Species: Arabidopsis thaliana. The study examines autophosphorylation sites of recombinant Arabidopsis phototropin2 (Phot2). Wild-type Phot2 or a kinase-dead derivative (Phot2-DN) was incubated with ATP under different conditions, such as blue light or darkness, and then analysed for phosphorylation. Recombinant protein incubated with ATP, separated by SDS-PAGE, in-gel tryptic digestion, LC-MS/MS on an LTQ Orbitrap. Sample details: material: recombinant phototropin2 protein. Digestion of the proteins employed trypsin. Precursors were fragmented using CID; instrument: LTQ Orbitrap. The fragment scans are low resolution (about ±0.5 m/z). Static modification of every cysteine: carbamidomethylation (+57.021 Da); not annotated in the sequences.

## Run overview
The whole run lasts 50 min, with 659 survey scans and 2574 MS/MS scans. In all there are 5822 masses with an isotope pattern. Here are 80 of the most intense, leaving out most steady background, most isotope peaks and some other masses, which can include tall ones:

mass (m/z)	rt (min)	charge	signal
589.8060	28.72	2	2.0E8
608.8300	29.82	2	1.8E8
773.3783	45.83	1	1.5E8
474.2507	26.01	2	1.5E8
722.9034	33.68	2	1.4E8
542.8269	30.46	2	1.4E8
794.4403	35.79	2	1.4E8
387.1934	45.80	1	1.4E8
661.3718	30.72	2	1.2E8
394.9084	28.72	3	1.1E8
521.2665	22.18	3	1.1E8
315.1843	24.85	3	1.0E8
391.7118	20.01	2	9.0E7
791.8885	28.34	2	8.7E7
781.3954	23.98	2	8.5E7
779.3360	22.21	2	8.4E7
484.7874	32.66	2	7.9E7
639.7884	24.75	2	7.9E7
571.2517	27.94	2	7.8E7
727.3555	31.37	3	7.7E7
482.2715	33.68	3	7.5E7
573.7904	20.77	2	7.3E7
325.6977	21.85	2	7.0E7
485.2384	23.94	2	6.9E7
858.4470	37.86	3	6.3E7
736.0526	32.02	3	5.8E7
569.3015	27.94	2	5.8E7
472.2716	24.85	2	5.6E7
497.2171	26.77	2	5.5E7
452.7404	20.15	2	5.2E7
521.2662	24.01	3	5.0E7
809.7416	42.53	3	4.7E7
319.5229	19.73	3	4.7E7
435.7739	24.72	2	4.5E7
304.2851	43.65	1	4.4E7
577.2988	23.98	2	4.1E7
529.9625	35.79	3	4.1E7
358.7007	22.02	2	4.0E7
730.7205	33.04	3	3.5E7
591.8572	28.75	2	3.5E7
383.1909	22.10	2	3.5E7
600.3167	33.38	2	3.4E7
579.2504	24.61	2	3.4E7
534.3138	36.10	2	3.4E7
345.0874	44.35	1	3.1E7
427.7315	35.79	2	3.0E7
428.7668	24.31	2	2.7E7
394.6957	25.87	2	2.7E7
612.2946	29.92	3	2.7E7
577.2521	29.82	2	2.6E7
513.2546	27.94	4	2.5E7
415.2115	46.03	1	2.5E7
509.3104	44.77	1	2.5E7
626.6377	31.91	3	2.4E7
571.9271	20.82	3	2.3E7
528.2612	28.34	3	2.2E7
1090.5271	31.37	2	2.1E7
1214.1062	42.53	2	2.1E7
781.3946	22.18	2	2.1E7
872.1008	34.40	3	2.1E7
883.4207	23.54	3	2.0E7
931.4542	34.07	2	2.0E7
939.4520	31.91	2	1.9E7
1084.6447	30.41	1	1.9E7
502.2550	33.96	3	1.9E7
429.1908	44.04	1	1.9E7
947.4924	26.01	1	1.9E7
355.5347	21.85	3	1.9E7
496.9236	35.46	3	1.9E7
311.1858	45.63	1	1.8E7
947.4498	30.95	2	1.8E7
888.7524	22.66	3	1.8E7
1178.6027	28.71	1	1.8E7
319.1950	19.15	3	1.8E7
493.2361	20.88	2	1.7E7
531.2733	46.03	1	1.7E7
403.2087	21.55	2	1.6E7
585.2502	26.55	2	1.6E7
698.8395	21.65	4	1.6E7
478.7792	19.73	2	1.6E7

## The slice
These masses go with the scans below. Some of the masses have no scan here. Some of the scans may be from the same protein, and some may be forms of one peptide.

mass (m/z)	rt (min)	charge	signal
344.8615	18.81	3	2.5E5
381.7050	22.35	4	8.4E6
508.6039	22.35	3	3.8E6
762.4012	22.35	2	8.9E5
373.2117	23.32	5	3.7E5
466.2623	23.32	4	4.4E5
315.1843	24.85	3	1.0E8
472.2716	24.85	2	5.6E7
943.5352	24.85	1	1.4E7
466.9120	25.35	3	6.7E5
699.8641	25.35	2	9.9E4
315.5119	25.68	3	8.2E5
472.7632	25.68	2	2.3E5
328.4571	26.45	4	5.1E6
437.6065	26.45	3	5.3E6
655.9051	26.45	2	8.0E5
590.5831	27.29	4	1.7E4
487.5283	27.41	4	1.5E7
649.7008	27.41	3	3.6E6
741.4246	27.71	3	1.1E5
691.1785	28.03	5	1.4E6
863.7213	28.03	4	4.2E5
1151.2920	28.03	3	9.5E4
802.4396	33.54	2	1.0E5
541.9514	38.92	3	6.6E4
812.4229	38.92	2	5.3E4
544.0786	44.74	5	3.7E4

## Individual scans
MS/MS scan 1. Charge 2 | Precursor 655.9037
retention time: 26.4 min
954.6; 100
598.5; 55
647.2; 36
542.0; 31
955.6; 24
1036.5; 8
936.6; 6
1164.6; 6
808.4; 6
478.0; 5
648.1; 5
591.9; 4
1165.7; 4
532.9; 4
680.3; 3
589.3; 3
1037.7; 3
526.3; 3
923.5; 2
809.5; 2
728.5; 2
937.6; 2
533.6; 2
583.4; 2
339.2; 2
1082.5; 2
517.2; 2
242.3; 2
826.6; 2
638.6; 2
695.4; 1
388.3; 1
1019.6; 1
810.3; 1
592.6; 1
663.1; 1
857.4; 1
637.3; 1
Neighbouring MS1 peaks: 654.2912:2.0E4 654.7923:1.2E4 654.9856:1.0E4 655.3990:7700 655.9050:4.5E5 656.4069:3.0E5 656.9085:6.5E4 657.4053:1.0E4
Peak labels:
- 388.3: y3
- 478.0: y8 2+
- 532.9: y9-H2O 2+
- 542.0: y9 2+
- 583.4: b5
- 589.3: y10-H2O 2+
- 598.5: y10 2+
- 647.2: parent-H2O 2+
- 680.3: b6-NH3
- 728.5: y6
- 923.5: b8
- 936.6: y8-H2O
- 954.6: y8
- 955.6: y8 iso1
- 1036.5: b9
- 1164.6: b10
- 1165.7: b10 iso1
Proposed peptide: DLKPENILLKK
Estimated probability: 0.99

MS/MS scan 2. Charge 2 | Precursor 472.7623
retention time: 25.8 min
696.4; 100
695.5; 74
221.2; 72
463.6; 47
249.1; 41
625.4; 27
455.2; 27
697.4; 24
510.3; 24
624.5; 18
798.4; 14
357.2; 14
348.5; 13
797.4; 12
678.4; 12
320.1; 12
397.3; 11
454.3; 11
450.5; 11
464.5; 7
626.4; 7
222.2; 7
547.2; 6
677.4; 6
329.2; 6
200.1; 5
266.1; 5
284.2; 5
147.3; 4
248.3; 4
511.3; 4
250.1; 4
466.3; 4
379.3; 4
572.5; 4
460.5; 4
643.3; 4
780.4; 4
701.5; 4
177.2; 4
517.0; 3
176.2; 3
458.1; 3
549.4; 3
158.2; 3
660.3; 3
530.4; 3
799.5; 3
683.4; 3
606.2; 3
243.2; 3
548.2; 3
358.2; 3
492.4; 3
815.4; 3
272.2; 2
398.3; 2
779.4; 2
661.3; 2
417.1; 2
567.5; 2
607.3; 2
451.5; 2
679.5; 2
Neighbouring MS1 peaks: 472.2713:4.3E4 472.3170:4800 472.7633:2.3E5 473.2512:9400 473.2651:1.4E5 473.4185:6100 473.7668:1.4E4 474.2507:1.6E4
Peak labels:
- 221.2: a2
- 249.1: b2
- 266.1: y2-H2O
- 284.2: y2
- 320.1: b3
- 379.3: y3-H2O
- 397.3: y3
- 398.3: y3 iso1
- 417.1: b4-H2O
- 463.6: parent-H2O 2+
- 510.3: y4
- 511.3: y4 iso1
- 530.4: b5-H2O
- 625.4: y5
- 626.4: y5 iso1
- 643.3: b6-H2O
- 678.4: y6-H2O
- 679.5: y6-H2O iso1
- 696.4: y6
- 697.4: y6 iso1
- 780.4: b7-H2O
- 798.4: b7
- 799.5: b7 iso1
Proposed peptide: TFAN(deam)ILHK
Estimated probability: 0.90

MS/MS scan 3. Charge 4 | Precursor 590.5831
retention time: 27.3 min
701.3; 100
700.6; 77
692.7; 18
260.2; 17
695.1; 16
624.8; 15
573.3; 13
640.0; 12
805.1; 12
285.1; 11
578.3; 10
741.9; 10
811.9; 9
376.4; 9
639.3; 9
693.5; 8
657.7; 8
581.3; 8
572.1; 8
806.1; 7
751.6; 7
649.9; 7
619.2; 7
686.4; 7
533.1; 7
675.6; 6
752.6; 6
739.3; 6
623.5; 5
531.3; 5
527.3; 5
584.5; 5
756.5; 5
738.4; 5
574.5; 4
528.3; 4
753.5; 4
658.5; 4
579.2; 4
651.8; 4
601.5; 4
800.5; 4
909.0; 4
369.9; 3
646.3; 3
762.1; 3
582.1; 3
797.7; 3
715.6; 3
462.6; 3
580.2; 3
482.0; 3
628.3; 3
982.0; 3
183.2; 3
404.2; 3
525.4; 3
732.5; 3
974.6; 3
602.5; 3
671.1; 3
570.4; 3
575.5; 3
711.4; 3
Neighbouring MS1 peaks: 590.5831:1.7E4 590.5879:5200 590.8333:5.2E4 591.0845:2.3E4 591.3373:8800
Peak labels:
- 260.2: y2
- 285.1: b2
- 376.4: b6 2+
- 573.3: b11-NH3 2+ or b11-H2O 2+
- 601.5: y5
- 623.5: b5
- 624.8: b18 3+
- 639.3: b12 2+
- 692.7: y20 3+
- 738.4: y6
- 756.5: y15 2+
- 762.1: b15 2+
- 805.1: y16 2+
- 811.9: b16 2+
Proposed peptide: HFKPIKPLGSGDTGSVHLVELK
Estimated probability: 0.99

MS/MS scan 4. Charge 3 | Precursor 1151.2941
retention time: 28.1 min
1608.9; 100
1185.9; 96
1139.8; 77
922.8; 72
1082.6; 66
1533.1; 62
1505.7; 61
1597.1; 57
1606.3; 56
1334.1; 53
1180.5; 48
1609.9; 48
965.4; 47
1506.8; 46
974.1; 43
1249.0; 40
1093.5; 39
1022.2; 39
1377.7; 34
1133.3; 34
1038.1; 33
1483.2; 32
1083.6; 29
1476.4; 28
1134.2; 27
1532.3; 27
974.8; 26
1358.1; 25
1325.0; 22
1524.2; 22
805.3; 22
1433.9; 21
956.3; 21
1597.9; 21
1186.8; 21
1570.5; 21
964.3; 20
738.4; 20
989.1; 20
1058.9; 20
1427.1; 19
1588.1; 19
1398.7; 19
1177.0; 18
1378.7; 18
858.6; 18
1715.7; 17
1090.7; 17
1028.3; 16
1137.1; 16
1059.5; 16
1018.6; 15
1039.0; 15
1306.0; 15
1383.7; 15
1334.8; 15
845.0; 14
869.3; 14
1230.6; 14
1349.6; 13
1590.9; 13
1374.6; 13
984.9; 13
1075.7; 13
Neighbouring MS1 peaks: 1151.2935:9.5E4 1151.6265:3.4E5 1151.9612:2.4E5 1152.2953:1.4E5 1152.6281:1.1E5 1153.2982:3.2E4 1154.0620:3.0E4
Compared with scan 3, the neutral mass is about 1092.56 Da heavier. Recurring here: that scan's y6 and y16 2+. Shifted by that mass, divided by the ion's charge: scan 3's b2 to 1377.7 (b13 here), b12 2+ to 1185.9 (b23 2+ here), b18 3+ to 989.1 (b29 3+ here).
Peak labels:
- 738.4: y6
- 805.3: y16 2+
- 858.6: b16 2+
- 869.3: y17 2+
- 922.8: y26 3+ or b17 2+
- 956.3: b10 or y27 3+
- 974.1: y19 2+
- 989.1: b29 3+
- 1018.6: b19-H2O 2+ or y29 3+
- 1022.2: b30 3+
- 1038.1: y20 2+
- 1082.6: y10
- 1083.6: y10 iso1
- 1090.7: b21-H2O 2+
- 1093.5: b11
- 1180.5: y22 2+
- 1185.9: b23 2+
- 1230.6: b12
- 1249.0: y23 2+
- 1334.1: y25 2+
- 1377.7: b13
- 1378.7: b13 iso1
- 1383.7: y26 2+
- 1398.7: y14
- 1433.9: y27 2+
- 1483.2: b29 2+
- 1505.7: b14
- 1506.8: b14 iso1
- 1532.3: b30 2+
- 1570.5: y30 2+
- 1597.1: b31 2+
- 1606.3: y31 2+
- 1608.9: y16
- 1609.9: y16 iso1
Proposed peptide: IQASGETVGLHHFKPIKPLGSGDTGSVHLVELK
Estimated probability: 0.99

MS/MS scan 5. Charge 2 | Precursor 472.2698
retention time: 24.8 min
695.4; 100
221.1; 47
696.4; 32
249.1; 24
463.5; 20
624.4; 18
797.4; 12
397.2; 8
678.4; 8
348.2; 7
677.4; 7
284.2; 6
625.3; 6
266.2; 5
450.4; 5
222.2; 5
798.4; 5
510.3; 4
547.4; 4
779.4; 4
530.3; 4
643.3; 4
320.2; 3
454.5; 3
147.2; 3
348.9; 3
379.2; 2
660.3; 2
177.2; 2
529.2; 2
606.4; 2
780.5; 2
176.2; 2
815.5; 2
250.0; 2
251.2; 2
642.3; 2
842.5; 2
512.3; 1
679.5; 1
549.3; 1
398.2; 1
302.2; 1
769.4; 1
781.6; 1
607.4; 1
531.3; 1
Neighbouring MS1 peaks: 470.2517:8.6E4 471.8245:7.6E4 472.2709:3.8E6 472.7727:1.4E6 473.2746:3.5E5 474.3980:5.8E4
Relative to scan 2, the neutral mass is about 0.99 Da lighter. Shared peaks include that scan's b2, b3, y2, y3 and y4.
Peak labels:
- 147.2: y1
- 221.1: a2
- 249.1: b2
- 266.2: y2-H2O
- 284.2: y2
- 320.2: b3
- 348.2: y6 2+
- 379.2: y3-H2O
- 397.2: y3
- 398.2: y3 iso1
- 463.5: parent-H2O 2+
- 510.3: y4
- 529.2: b5-H2O
- 530.3: b5-NH3
- 531.3: b5-NH3 iso1
- 547.4: b5
- 606.4: y5-H2O
- 624.4: y5
- 625.3: y5 iso1
- 642.3: b6-H2O
- 643.3: b6-NH3
- 660.3: b6
- 677.4: y6-H2O
- 678.4: y6-NH3
- 679.5: y6-NH3 iso1
- 695.4: y6
- 696.4: y6 iso1
- 779.4: b7-H2O
- 797.4: b7
- 798.4: b7 iso1
Proposed peptide: TFANILHK
Estimated probability: 0.99

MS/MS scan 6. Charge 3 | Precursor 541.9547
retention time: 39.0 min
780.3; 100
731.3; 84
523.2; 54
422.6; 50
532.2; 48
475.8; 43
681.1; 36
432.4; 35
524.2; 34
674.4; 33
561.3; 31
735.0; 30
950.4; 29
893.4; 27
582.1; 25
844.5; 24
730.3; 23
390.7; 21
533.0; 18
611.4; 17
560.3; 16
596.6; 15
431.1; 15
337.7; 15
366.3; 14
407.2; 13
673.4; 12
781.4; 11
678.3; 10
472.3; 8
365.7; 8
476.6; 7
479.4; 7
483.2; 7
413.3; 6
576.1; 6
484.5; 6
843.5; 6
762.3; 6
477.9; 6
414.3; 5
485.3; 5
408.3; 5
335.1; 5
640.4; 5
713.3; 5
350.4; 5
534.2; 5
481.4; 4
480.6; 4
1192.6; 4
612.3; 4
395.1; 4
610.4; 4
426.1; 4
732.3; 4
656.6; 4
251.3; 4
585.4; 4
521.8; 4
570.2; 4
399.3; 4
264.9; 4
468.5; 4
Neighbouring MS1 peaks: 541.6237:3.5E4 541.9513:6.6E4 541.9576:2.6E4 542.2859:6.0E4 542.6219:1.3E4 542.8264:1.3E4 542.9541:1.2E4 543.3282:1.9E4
Peak labels:
- 337.7: y5 2+
- 366.3: y6 2+
- 390.7: b7 2+
- 422.6: y7 2+
- 432.4: y3
- 472.3: y8 2+
- 475.8: b9 2+
- 521.8: y9 2+
- 523.2: b10-H2O 2+
- 532.2: b10 2+
- 561.3: y4
- 582.1: b5
- 596.6: b11 2+
- 674.4: y5
- 678.3: b12 2+
- 681.1: b6
- 713.3: y6-H2O
- 731.3: y6
- 732.3: y6 iso1
- 735.0: b13 2+
- 762.3: b7-H2O
- 780.3: b7
- 781.4: b7 iso1
- 844.5: y7
- 893.4: b8
- 950.4: b9
- 1192.6: b11
Proposed peptide: FYAAEVVIGLEYLH
Estimated probability: 0.99

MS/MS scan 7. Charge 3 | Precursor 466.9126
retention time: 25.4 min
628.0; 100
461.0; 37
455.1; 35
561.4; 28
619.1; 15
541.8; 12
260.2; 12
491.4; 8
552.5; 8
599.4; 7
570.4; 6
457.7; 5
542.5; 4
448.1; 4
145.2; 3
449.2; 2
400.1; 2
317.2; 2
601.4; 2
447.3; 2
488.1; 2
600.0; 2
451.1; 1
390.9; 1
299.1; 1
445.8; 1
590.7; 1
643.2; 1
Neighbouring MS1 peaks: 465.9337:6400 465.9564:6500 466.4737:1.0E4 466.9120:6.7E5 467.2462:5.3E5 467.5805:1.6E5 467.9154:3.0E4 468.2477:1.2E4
Peak labels:
- 145.2: b2
- 260.2: y2
- 317.2: b4
- 461.0: parent-H2O 3+
- 491.4: y9 2+
- 541.8: y10 2+
- 561.4: b12-H2O 2+
- 570.4: b12 2+
- 599.4: y11 2+
- 619.1: y12-H2O 2+
- 628.0: y12 2+
Proposed peptide: GSGDTGSVHLVELK
Estimated probability: 0.99

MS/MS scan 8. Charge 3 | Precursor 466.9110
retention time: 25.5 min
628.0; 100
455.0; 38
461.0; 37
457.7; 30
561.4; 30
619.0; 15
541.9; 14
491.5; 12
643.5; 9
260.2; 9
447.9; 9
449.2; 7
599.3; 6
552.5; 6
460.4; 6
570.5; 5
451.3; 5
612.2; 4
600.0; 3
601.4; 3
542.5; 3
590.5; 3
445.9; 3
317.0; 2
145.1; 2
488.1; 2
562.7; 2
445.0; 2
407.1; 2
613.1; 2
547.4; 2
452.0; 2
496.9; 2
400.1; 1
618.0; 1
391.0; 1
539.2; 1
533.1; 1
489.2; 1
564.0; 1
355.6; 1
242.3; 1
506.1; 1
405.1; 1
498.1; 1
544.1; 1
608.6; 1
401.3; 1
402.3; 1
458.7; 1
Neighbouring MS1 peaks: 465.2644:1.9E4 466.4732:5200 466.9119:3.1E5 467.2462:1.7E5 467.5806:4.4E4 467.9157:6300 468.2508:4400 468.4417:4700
Same precursor as scan 7 and at about the same time. Recurring here: scan 7's b2, b4, b12 2+, y2, y9 2+, y10 2+, y11 2+ and y12 2+.
Peak labels:
- 145.1: b2
- 260.2: y2
- 317.0: b4
- 461.0: parent-H2O 3+
- 488.1: y4
- 491.5: y9 2+
- 541.9: y10 2+
- 561.4: b12-H2O 2+
- 570.5: b12 2+
- 599.3: y11 2+
- 601.4: y5
- 619.0: y12-H2O 2+
- 628.0: y12 2+
Proposed peptide: GSGDTGSVHLVELK
Estimated probability: 0.99

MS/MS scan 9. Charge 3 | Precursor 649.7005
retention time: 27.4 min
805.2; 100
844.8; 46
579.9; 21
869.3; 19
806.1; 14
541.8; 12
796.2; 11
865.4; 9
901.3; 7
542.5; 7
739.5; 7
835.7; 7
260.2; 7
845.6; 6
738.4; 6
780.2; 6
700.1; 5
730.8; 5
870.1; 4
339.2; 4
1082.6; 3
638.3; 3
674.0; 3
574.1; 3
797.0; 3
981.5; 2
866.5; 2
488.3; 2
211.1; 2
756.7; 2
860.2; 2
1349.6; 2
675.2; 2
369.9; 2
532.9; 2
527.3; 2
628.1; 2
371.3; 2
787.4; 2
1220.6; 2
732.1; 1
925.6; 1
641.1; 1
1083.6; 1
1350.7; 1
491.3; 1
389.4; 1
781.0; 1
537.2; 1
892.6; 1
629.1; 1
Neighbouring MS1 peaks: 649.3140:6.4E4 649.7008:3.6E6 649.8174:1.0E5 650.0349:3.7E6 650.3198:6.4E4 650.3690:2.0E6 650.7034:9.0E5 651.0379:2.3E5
Against scan 3, the neutral mass is about 412.22 Da lighter. The peaks in common include that scan's y2, y6, y15 2+ and y16 2+. Shifted by that mass: scan 3's b5 to 211.1 (b2 here).
Peak labels:
- 211.1: b2
- 260.2: y2
- 339.2: b3
- 369.9: y6 2+
- 488.3: y4
- 541.8: y10 2+
- 579.9: y17 3+
- 674.0: b14 2+
- 700.1: y14 2+
- 738.4: y6
- 756.7: y15 2+
- 796.2: y16-H2O 2+ or y16-NH3 2+
- 805.2: y16 2+
- 844.8: b17 2+
- 865.4: b9
- 866.5: b9 iso1
- 869.3: y17 2+
- 981.5: y9
- 1082.6: y10
- 1083.6: y10 iso1
Proposed peptide: PIKPLGSGDTGSVHLVELK
Estimated probability: 0.99

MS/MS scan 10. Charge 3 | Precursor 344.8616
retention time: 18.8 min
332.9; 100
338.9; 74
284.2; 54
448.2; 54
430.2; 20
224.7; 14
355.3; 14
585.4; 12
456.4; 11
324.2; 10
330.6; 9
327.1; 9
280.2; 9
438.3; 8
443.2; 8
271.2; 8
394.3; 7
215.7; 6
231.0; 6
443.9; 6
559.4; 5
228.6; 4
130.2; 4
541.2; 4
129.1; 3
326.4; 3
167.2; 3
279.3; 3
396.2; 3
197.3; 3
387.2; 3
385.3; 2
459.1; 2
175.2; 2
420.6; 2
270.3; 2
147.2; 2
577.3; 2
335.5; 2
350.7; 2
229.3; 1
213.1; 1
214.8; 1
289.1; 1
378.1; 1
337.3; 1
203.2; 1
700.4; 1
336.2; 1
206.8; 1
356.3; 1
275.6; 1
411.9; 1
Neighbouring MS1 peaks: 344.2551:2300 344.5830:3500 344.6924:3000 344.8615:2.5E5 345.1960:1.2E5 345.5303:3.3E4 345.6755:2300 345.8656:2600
Peak labels:
- 167.2: y3 2+
- 175.2: y1
- 215.7: y4-H2O 2+
- 224.7: y4 2+
- 228.6: b4 2+
- 280.2: y5-H2O 2+
- 284.2: b5-H2O 2+
- 330.6: y6-H2O 2+
- 338.9: parent-H2O 3+
- 355.3: b3
- 356.3: b3 iso1
- 385.3: b7-H2O 2+
- 387.2: y7-H2O 2+
- 394.3: b7 2+
- 396.2: y7 2+
- 430.2: b8 2+ or y4-H2O
- 438.3: b4-H2O
- 448.2: y4
- 456.4: b4
- 577.3: y5
- 585.4: b5
- 700.4: b6
Proposed peptide: KILTEDSAR
Estimated probability: 0.99

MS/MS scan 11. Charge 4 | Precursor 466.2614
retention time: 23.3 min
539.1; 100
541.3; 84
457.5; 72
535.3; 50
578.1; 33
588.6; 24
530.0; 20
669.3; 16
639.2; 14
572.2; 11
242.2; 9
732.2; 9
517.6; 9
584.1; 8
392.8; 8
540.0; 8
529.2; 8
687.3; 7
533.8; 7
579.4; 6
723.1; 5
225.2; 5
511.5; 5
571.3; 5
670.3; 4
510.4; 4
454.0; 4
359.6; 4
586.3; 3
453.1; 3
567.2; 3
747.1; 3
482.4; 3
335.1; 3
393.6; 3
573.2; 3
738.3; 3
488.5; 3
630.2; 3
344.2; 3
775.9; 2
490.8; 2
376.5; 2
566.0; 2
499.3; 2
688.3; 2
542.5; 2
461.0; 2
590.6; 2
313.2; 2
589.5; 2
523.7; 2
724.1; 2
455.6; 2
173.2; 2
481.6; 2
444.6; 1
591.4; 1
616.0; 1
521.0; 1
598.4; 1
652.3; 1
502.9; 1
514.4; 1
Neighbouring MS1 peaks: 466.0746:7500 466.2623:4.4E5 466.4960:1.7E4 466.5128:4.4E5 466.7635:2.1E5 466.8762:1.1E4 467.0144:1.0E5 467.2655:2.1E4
Compared with scan 4, the neutral mass is about 1589.84 Da lighter. Moved by the same mass, divided by the ion's charge: scan 4's y25 2+ to 539.1 (y9 2+ here), y26 2+ to 588.6 (y10 2+ here), y27 2+ to 639.2 (y11 2+ here).
Peak labels:
- 225.2: b2-NH3
- 242.2: b2
- 457.5: b5
- 510.4: y8 2+
- 517.6: y14 3+
- 535.3: b15 3+
- 539.1: y9 2+
- 541.3: y15 3+
- 584.1: y16 3+
- 586.3: b6
- 588.6: y10 2+
- 639.2: y11 2+
- 669.3: b7-H2O
- 687.3: b7
- 688.3: b7 iso1
- 732.2: y13 2+
Proposed peptide: IQASGETVGLHHFKPIK
Estimated probability: 0.99

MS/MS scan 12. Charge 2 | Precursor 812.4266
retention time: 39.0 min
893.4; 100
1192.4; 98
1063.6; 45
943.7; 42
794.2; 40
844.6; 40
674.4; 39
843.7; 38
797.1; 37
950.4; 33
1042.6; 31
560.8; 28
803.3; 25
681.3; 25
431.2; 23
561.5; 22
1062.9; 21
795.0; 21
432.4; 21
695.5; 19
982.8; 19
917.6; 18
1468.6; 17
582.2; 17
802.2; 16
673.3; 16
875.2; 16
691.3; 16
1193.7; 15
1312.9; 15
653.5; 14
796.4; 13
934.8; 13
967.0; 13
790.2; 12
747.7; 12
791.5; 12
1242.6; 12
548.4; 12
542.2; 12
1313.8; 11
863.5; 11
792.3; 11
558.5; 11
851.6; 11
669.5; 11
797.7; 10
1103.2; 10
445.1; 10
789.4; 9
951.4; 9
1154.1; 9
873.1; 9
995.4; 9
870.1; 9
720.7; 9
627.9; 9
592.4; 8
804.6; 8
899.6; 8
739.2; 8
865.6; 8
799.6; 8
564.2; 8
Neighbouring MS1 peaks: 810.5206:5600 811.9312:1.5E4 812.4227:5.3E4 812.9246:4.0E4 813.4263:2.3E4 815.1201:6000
Same neutral mass as scan 6, in a different charge state and at about the same time. The peaks in common include scan 6's b5, b6, b8, b9, b11, y4, y5 and y7.
Peak labels:
- 561.5: y4
- 564.2: b5-H2O
- 582.2: b5
- 674.4: y5
- 681.3: b6
- 739.2: y13 2+
- 803.3: parent-H2O 2+
- 844.6: y7
- 865.6: a8
- 893.4: b8
- 943.7: y8
- 950.4: b9
- 951.4: b9 iso1
- 1042.6: y9
- 1063.6: b10
- 1192.4: b11
- 1242.6: y11
- 1468.6: b13
Proposed peptide: FYAAEVVIGLEYLH
Estimated probability: 0.99

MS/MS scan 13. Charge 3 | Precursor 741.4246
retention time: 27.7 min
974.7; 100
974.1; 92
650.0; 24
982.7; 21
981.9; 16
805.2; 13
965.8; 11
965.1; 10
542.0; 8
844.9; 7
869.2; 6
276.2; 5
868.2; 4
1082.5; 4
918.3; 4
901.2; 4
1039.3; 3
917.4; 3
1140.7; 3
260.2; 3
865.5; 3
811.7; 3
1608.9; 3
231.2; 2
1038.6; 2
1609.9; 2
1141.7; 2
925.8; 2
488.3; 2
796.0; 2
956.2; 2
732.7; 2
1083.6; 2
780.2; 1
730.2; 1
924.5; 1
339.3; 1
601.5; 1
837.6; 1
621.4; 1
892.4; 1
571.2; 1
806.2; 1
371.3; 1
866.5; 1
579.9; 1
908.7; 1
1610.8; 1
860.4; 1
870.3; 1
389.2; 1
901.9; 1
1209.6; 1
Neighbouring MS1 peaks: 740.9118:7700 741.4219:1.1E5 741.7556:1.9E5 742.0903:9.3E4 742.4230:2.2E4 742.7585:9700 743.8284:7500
Compared with scan 9, this peptide measures about 275.17 Da heavier. The peaks in common include that scan's y2, y4, y10, y10 2+, y16 2+ and y17 2+. Moved by the same mass, divided by the ion's charge: scan 9's b9 to 1140.7 (b11 here), b14 2+ to 811.7 (b16 2+ here), b17 2+ to 981.9 (b19 2+ here).
Peak labels:
- 260.2: y2
- 276.2: b2
- 389.2: y3
- 488.3: y4
- 542.0: y10 2+
- 650.0: b13 2+ or y19 3+
- 805.2: y16 2+
- 811.7: b16 2+
- 868.2: b17 2+
- 869.2: y17 2+
- 965.1: y19-H2O 2+
- 965.8: y19-NH3 2+
- 974.1: y19 2+
- 981.9: b19 2+
- 1038.6: b20 2+
- 1082.5: y10
- 1083.6: y10 iso1
- 1140.7: b11
- 1141.7: b11 iso1
- 1608.9: y16
- 1609.9: y16 iso1
Proposed peptide: FKPIKPLGSGDTGSVHLVELK
Estimated probability: 0.99

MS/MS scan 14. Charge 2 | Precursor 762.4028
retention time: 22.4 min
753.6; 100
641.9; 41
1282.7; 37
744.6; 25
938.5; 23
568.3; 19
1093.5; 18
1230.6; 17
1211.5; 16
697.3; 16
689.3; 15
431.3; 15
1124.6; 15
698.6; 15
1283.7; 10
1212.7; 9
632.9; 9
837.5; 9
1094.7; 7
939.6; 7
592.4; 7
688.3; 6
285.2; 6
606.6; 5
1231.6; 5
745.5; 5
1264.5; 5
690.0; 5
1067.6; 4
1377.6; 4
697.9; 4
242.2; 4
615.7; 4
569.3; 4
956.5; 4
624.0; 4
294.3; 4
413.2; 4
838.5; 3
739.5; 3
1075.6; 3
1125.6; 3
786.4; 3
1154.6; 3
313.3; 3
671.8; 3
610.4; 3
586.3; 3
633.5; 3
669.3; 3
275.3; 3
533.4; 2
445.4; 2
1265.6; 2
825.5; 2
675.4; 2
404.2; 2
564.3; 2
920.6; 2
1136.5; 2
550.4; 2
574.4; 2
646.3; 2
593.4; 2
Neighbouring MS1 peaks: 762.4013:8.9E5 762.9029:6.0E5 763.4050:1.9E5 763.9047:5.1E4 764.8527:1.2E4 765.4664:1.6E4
Compared with scan 4, the neutral mass is about 1928.07 Da lighter. The peaks in common include that scan's b11, b12 and b13. Moved by the same mass, divided by the ion's charge: that scan's y31 2+ to 641.9 (y12 2+ here).
Peak labels:
- 242.2: b2
- 285.2: a3
- 294.3: y2
- 313.3: b3
- 413.2: y3-H2O
- 431.3: y3
- 550.4: y4-H2O
- 568.3: y4 or b6-H2O
- 586.3: b6
- 632.9: y12-H2O 2+
- 641.9: y12 2+
- 669.3: b7-H2O
- 689.3: b13 2+
- 753.6: parent-H2O 2+
- 786.4: b8
- 825.5: b9-H2O
- 837.5: y7
- 838.5: y7 iso1
- 920.6: y8-H2O
- 938.5: y8
- 956.5: b10
- 1067.6: y9
- 1075.6: b11-H2O
- 1093.5: b11
- 1094.7: b11 iso1
- 1124.6: y10
- 1125.6: y10 iso1
- 1211.5: y11
- 1212.7: y11 iso1
- 1230.6: b12
- 1231.6: b12 iso1
- 1282.7: y12
- 1283.7: y12 iso1
- 1377.6: b13
Proposed peptide: IQASGETVGLHHFK
Estimated probability: 0.99

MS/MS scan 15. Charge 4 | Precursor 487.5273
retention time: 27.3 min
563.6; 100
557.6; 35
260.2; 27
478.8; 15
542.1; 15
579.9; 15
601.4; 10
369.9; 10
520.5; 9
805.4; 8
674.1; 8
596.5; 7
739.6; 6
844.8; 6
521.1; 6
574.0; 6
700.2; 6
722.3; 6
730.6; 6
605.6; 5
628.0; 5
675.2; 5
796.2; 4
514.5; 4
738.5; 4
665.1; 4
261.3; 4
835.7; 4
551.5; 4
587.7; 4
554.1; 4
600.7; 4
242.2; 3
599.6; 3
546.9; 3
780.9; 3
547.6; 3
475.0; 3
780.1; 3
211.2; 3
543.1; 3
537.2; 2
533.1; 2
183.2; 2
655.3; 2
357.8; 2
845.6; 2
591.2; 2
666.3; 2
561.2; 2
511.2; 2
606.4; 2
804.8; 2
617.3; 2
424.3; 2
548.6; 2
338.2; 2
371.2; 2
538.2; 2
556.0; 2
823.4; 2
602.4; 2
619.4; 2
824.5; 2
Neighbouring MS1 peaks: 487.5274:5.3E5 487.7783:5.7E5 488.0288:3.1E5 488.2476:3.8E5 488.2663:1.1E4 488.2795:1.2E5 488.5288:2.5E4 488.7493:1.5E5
The same neutral mass as scan 9, in a different charge state and at about the same time. Shared peaks include that scan's b2, y2, y6, y6 2+, y10 2+ and y17 3+.
Peak labels:
- 183.2: a2
- 211.2: b2
- 260.2: y2
- 369.9: y6 2+
- 520.5: b16 3+
- 542.1: y10 2+
- 557.6: b17-H2O 3+
- 563.6: b17 3+
- 579.9: y17 3+
- 601.4: y5
- 602.4: y5 iso1
- 628.0: y12 2+
- 738.5: y6
Proposed peptide: PIKPLGSGDTGSVHLVELK
Estimated probability: 0.99

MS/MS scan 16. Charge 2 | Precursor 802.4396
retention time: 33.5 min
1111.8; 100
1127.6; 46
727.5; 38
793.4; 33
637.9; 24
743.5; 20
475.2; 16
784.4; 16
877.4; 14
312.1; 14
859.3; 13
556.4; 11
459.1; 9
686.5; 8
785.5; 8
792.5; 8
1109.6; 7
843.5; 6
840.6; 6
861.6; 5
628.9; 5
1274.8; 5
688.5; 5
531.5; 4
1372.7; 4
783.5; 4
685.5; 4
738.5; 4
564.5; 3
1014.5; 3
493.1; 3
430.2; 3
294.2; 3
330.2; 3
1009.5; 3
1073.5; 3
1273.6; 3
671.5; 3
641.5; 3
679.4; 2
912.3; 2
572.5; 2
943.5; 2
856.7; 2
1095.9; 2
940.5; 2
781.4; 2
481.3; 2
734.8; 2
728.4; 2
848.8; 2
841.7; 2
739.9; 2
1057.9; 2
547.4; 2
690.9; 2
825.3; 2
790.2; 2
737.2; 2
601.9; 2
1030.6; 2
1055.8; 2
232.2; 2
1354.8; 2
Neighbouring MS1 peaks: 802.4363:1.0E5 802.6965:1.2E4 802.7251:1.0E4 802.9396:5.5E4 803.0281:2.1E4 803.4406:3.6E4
Peak labels:
- 232.2: y2
- 312.1: b3-H2O
- 330.2: b3
- 459.1: b4-H2O
- 531.5: y5
- 564.5: y11 2+
- 572.5: b5-H2O
- 637.9: y12 2+
- 688.5: y13 2+
- 727.5: y7
- 728.4: y7 iso1
- 793.4: parent-H2O 2+
- 840.6: y8
- 841.7: y8 iso1
- 859.3: b8-H2O
- 877.4: b8
- 1014.5: y10
- 1073.5: b10
- 1109.6: y11-H2O
- 1127.6: y11
- 1273.6: b12
- 1274.8: y12
- 1354.8: b13-H2O
- 1372.7: b13
Proposed peptide: DLTFP(ox)SSIPVSLVGR
Estimated probability: 0.45
Alternative assignments: DLTFPSSIP(ox)VSLVGR (0.15); anything else (0.40)
The peaks do not settle the modification site.

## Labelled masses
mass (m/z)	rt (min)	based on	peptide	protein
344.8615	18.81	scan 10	KILTEDSAR	PHOT2
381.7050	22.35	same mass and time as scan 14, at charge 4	IQASGETVGLHHFK	PHOT2
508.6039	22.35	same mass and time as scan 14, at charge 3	IQASGETVGLHHFK	PHOT2
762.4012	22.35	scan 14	IQASGETVGLHHFK	PHOT2
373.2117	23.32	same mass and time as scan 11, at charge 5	IQASGETVGLHHFKPIK	PHOT2
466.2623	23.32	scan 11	IQASGETVGLHHFKPIK	PHOT2
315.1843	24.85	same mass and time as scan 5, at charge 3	TFANILHK	PHOT2
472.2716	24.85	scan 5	TFANILHK	PHOT2
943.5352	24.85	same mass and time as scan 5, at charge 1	TFANILHK	PHOT2
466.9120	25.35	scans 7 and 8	GSGDTGSVHLVELK	PHOT2
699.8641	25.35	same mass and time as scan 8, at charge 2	GSGDTGSVHLVELK	PHOT2
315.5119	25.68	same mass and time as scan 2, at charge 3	TFAN(deam)ILHK	PHOT2
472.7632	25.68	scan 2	TFAN(deam)ILHK	PHOT2
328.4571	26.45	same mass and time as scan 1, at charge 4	DLKPENILLKK	PHOT2
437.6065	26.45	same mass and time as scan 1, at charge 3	DLKPENILLKK	PHOT2
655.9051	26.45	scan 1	DLKPENILLKK	PHOT2
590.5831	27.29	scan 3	HFKPIKPLGSGDTGSVHLVELK	PHOT2
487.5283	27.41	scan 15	PIKPLGSGDTGSVHLVELK	PHOT2
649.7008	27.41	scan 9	PIKPLGSGDTGSVHLVELK	PHOT2
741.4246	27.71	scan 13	FKPIKPLGSGDTGSVHLVELK	PHOT2
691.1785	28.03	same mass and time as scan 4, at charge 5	IQASGETVGLHHFKPIKPLGSGDTGSVHLVELK	PHOT2
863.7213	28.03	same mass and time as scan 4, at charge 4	IQASGETVGLHHFKPIKPLGSGDTGSVHLVELK	PHOT2
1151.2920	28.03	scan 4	IQASGETVGLHHFKPIKPLGSGDTGSVHLVELK	PHOT2
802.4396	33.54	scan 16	DLTFP(ox)SSIPVSLVGR (only a guess)	PHOT2, if the peptide is right
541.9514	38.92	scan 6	FYAAEVVIGLEYLH	PHOT2
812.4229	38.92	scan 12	FYAAEVVIGLEYLH	PHOT2
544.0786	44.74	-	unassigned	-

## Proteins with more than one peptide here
- Scans 1, 2, 3, 4, 5, 6, 7, 8, 9, 10, 11, 12, 13, 14 and 15: 11 peptides of Phototropin-2 (PHOT2, P93025). These scans cover residues 565-597, 672-694, 702-712 and 812-819 of its 915 residues. Scan 16 may belong here too.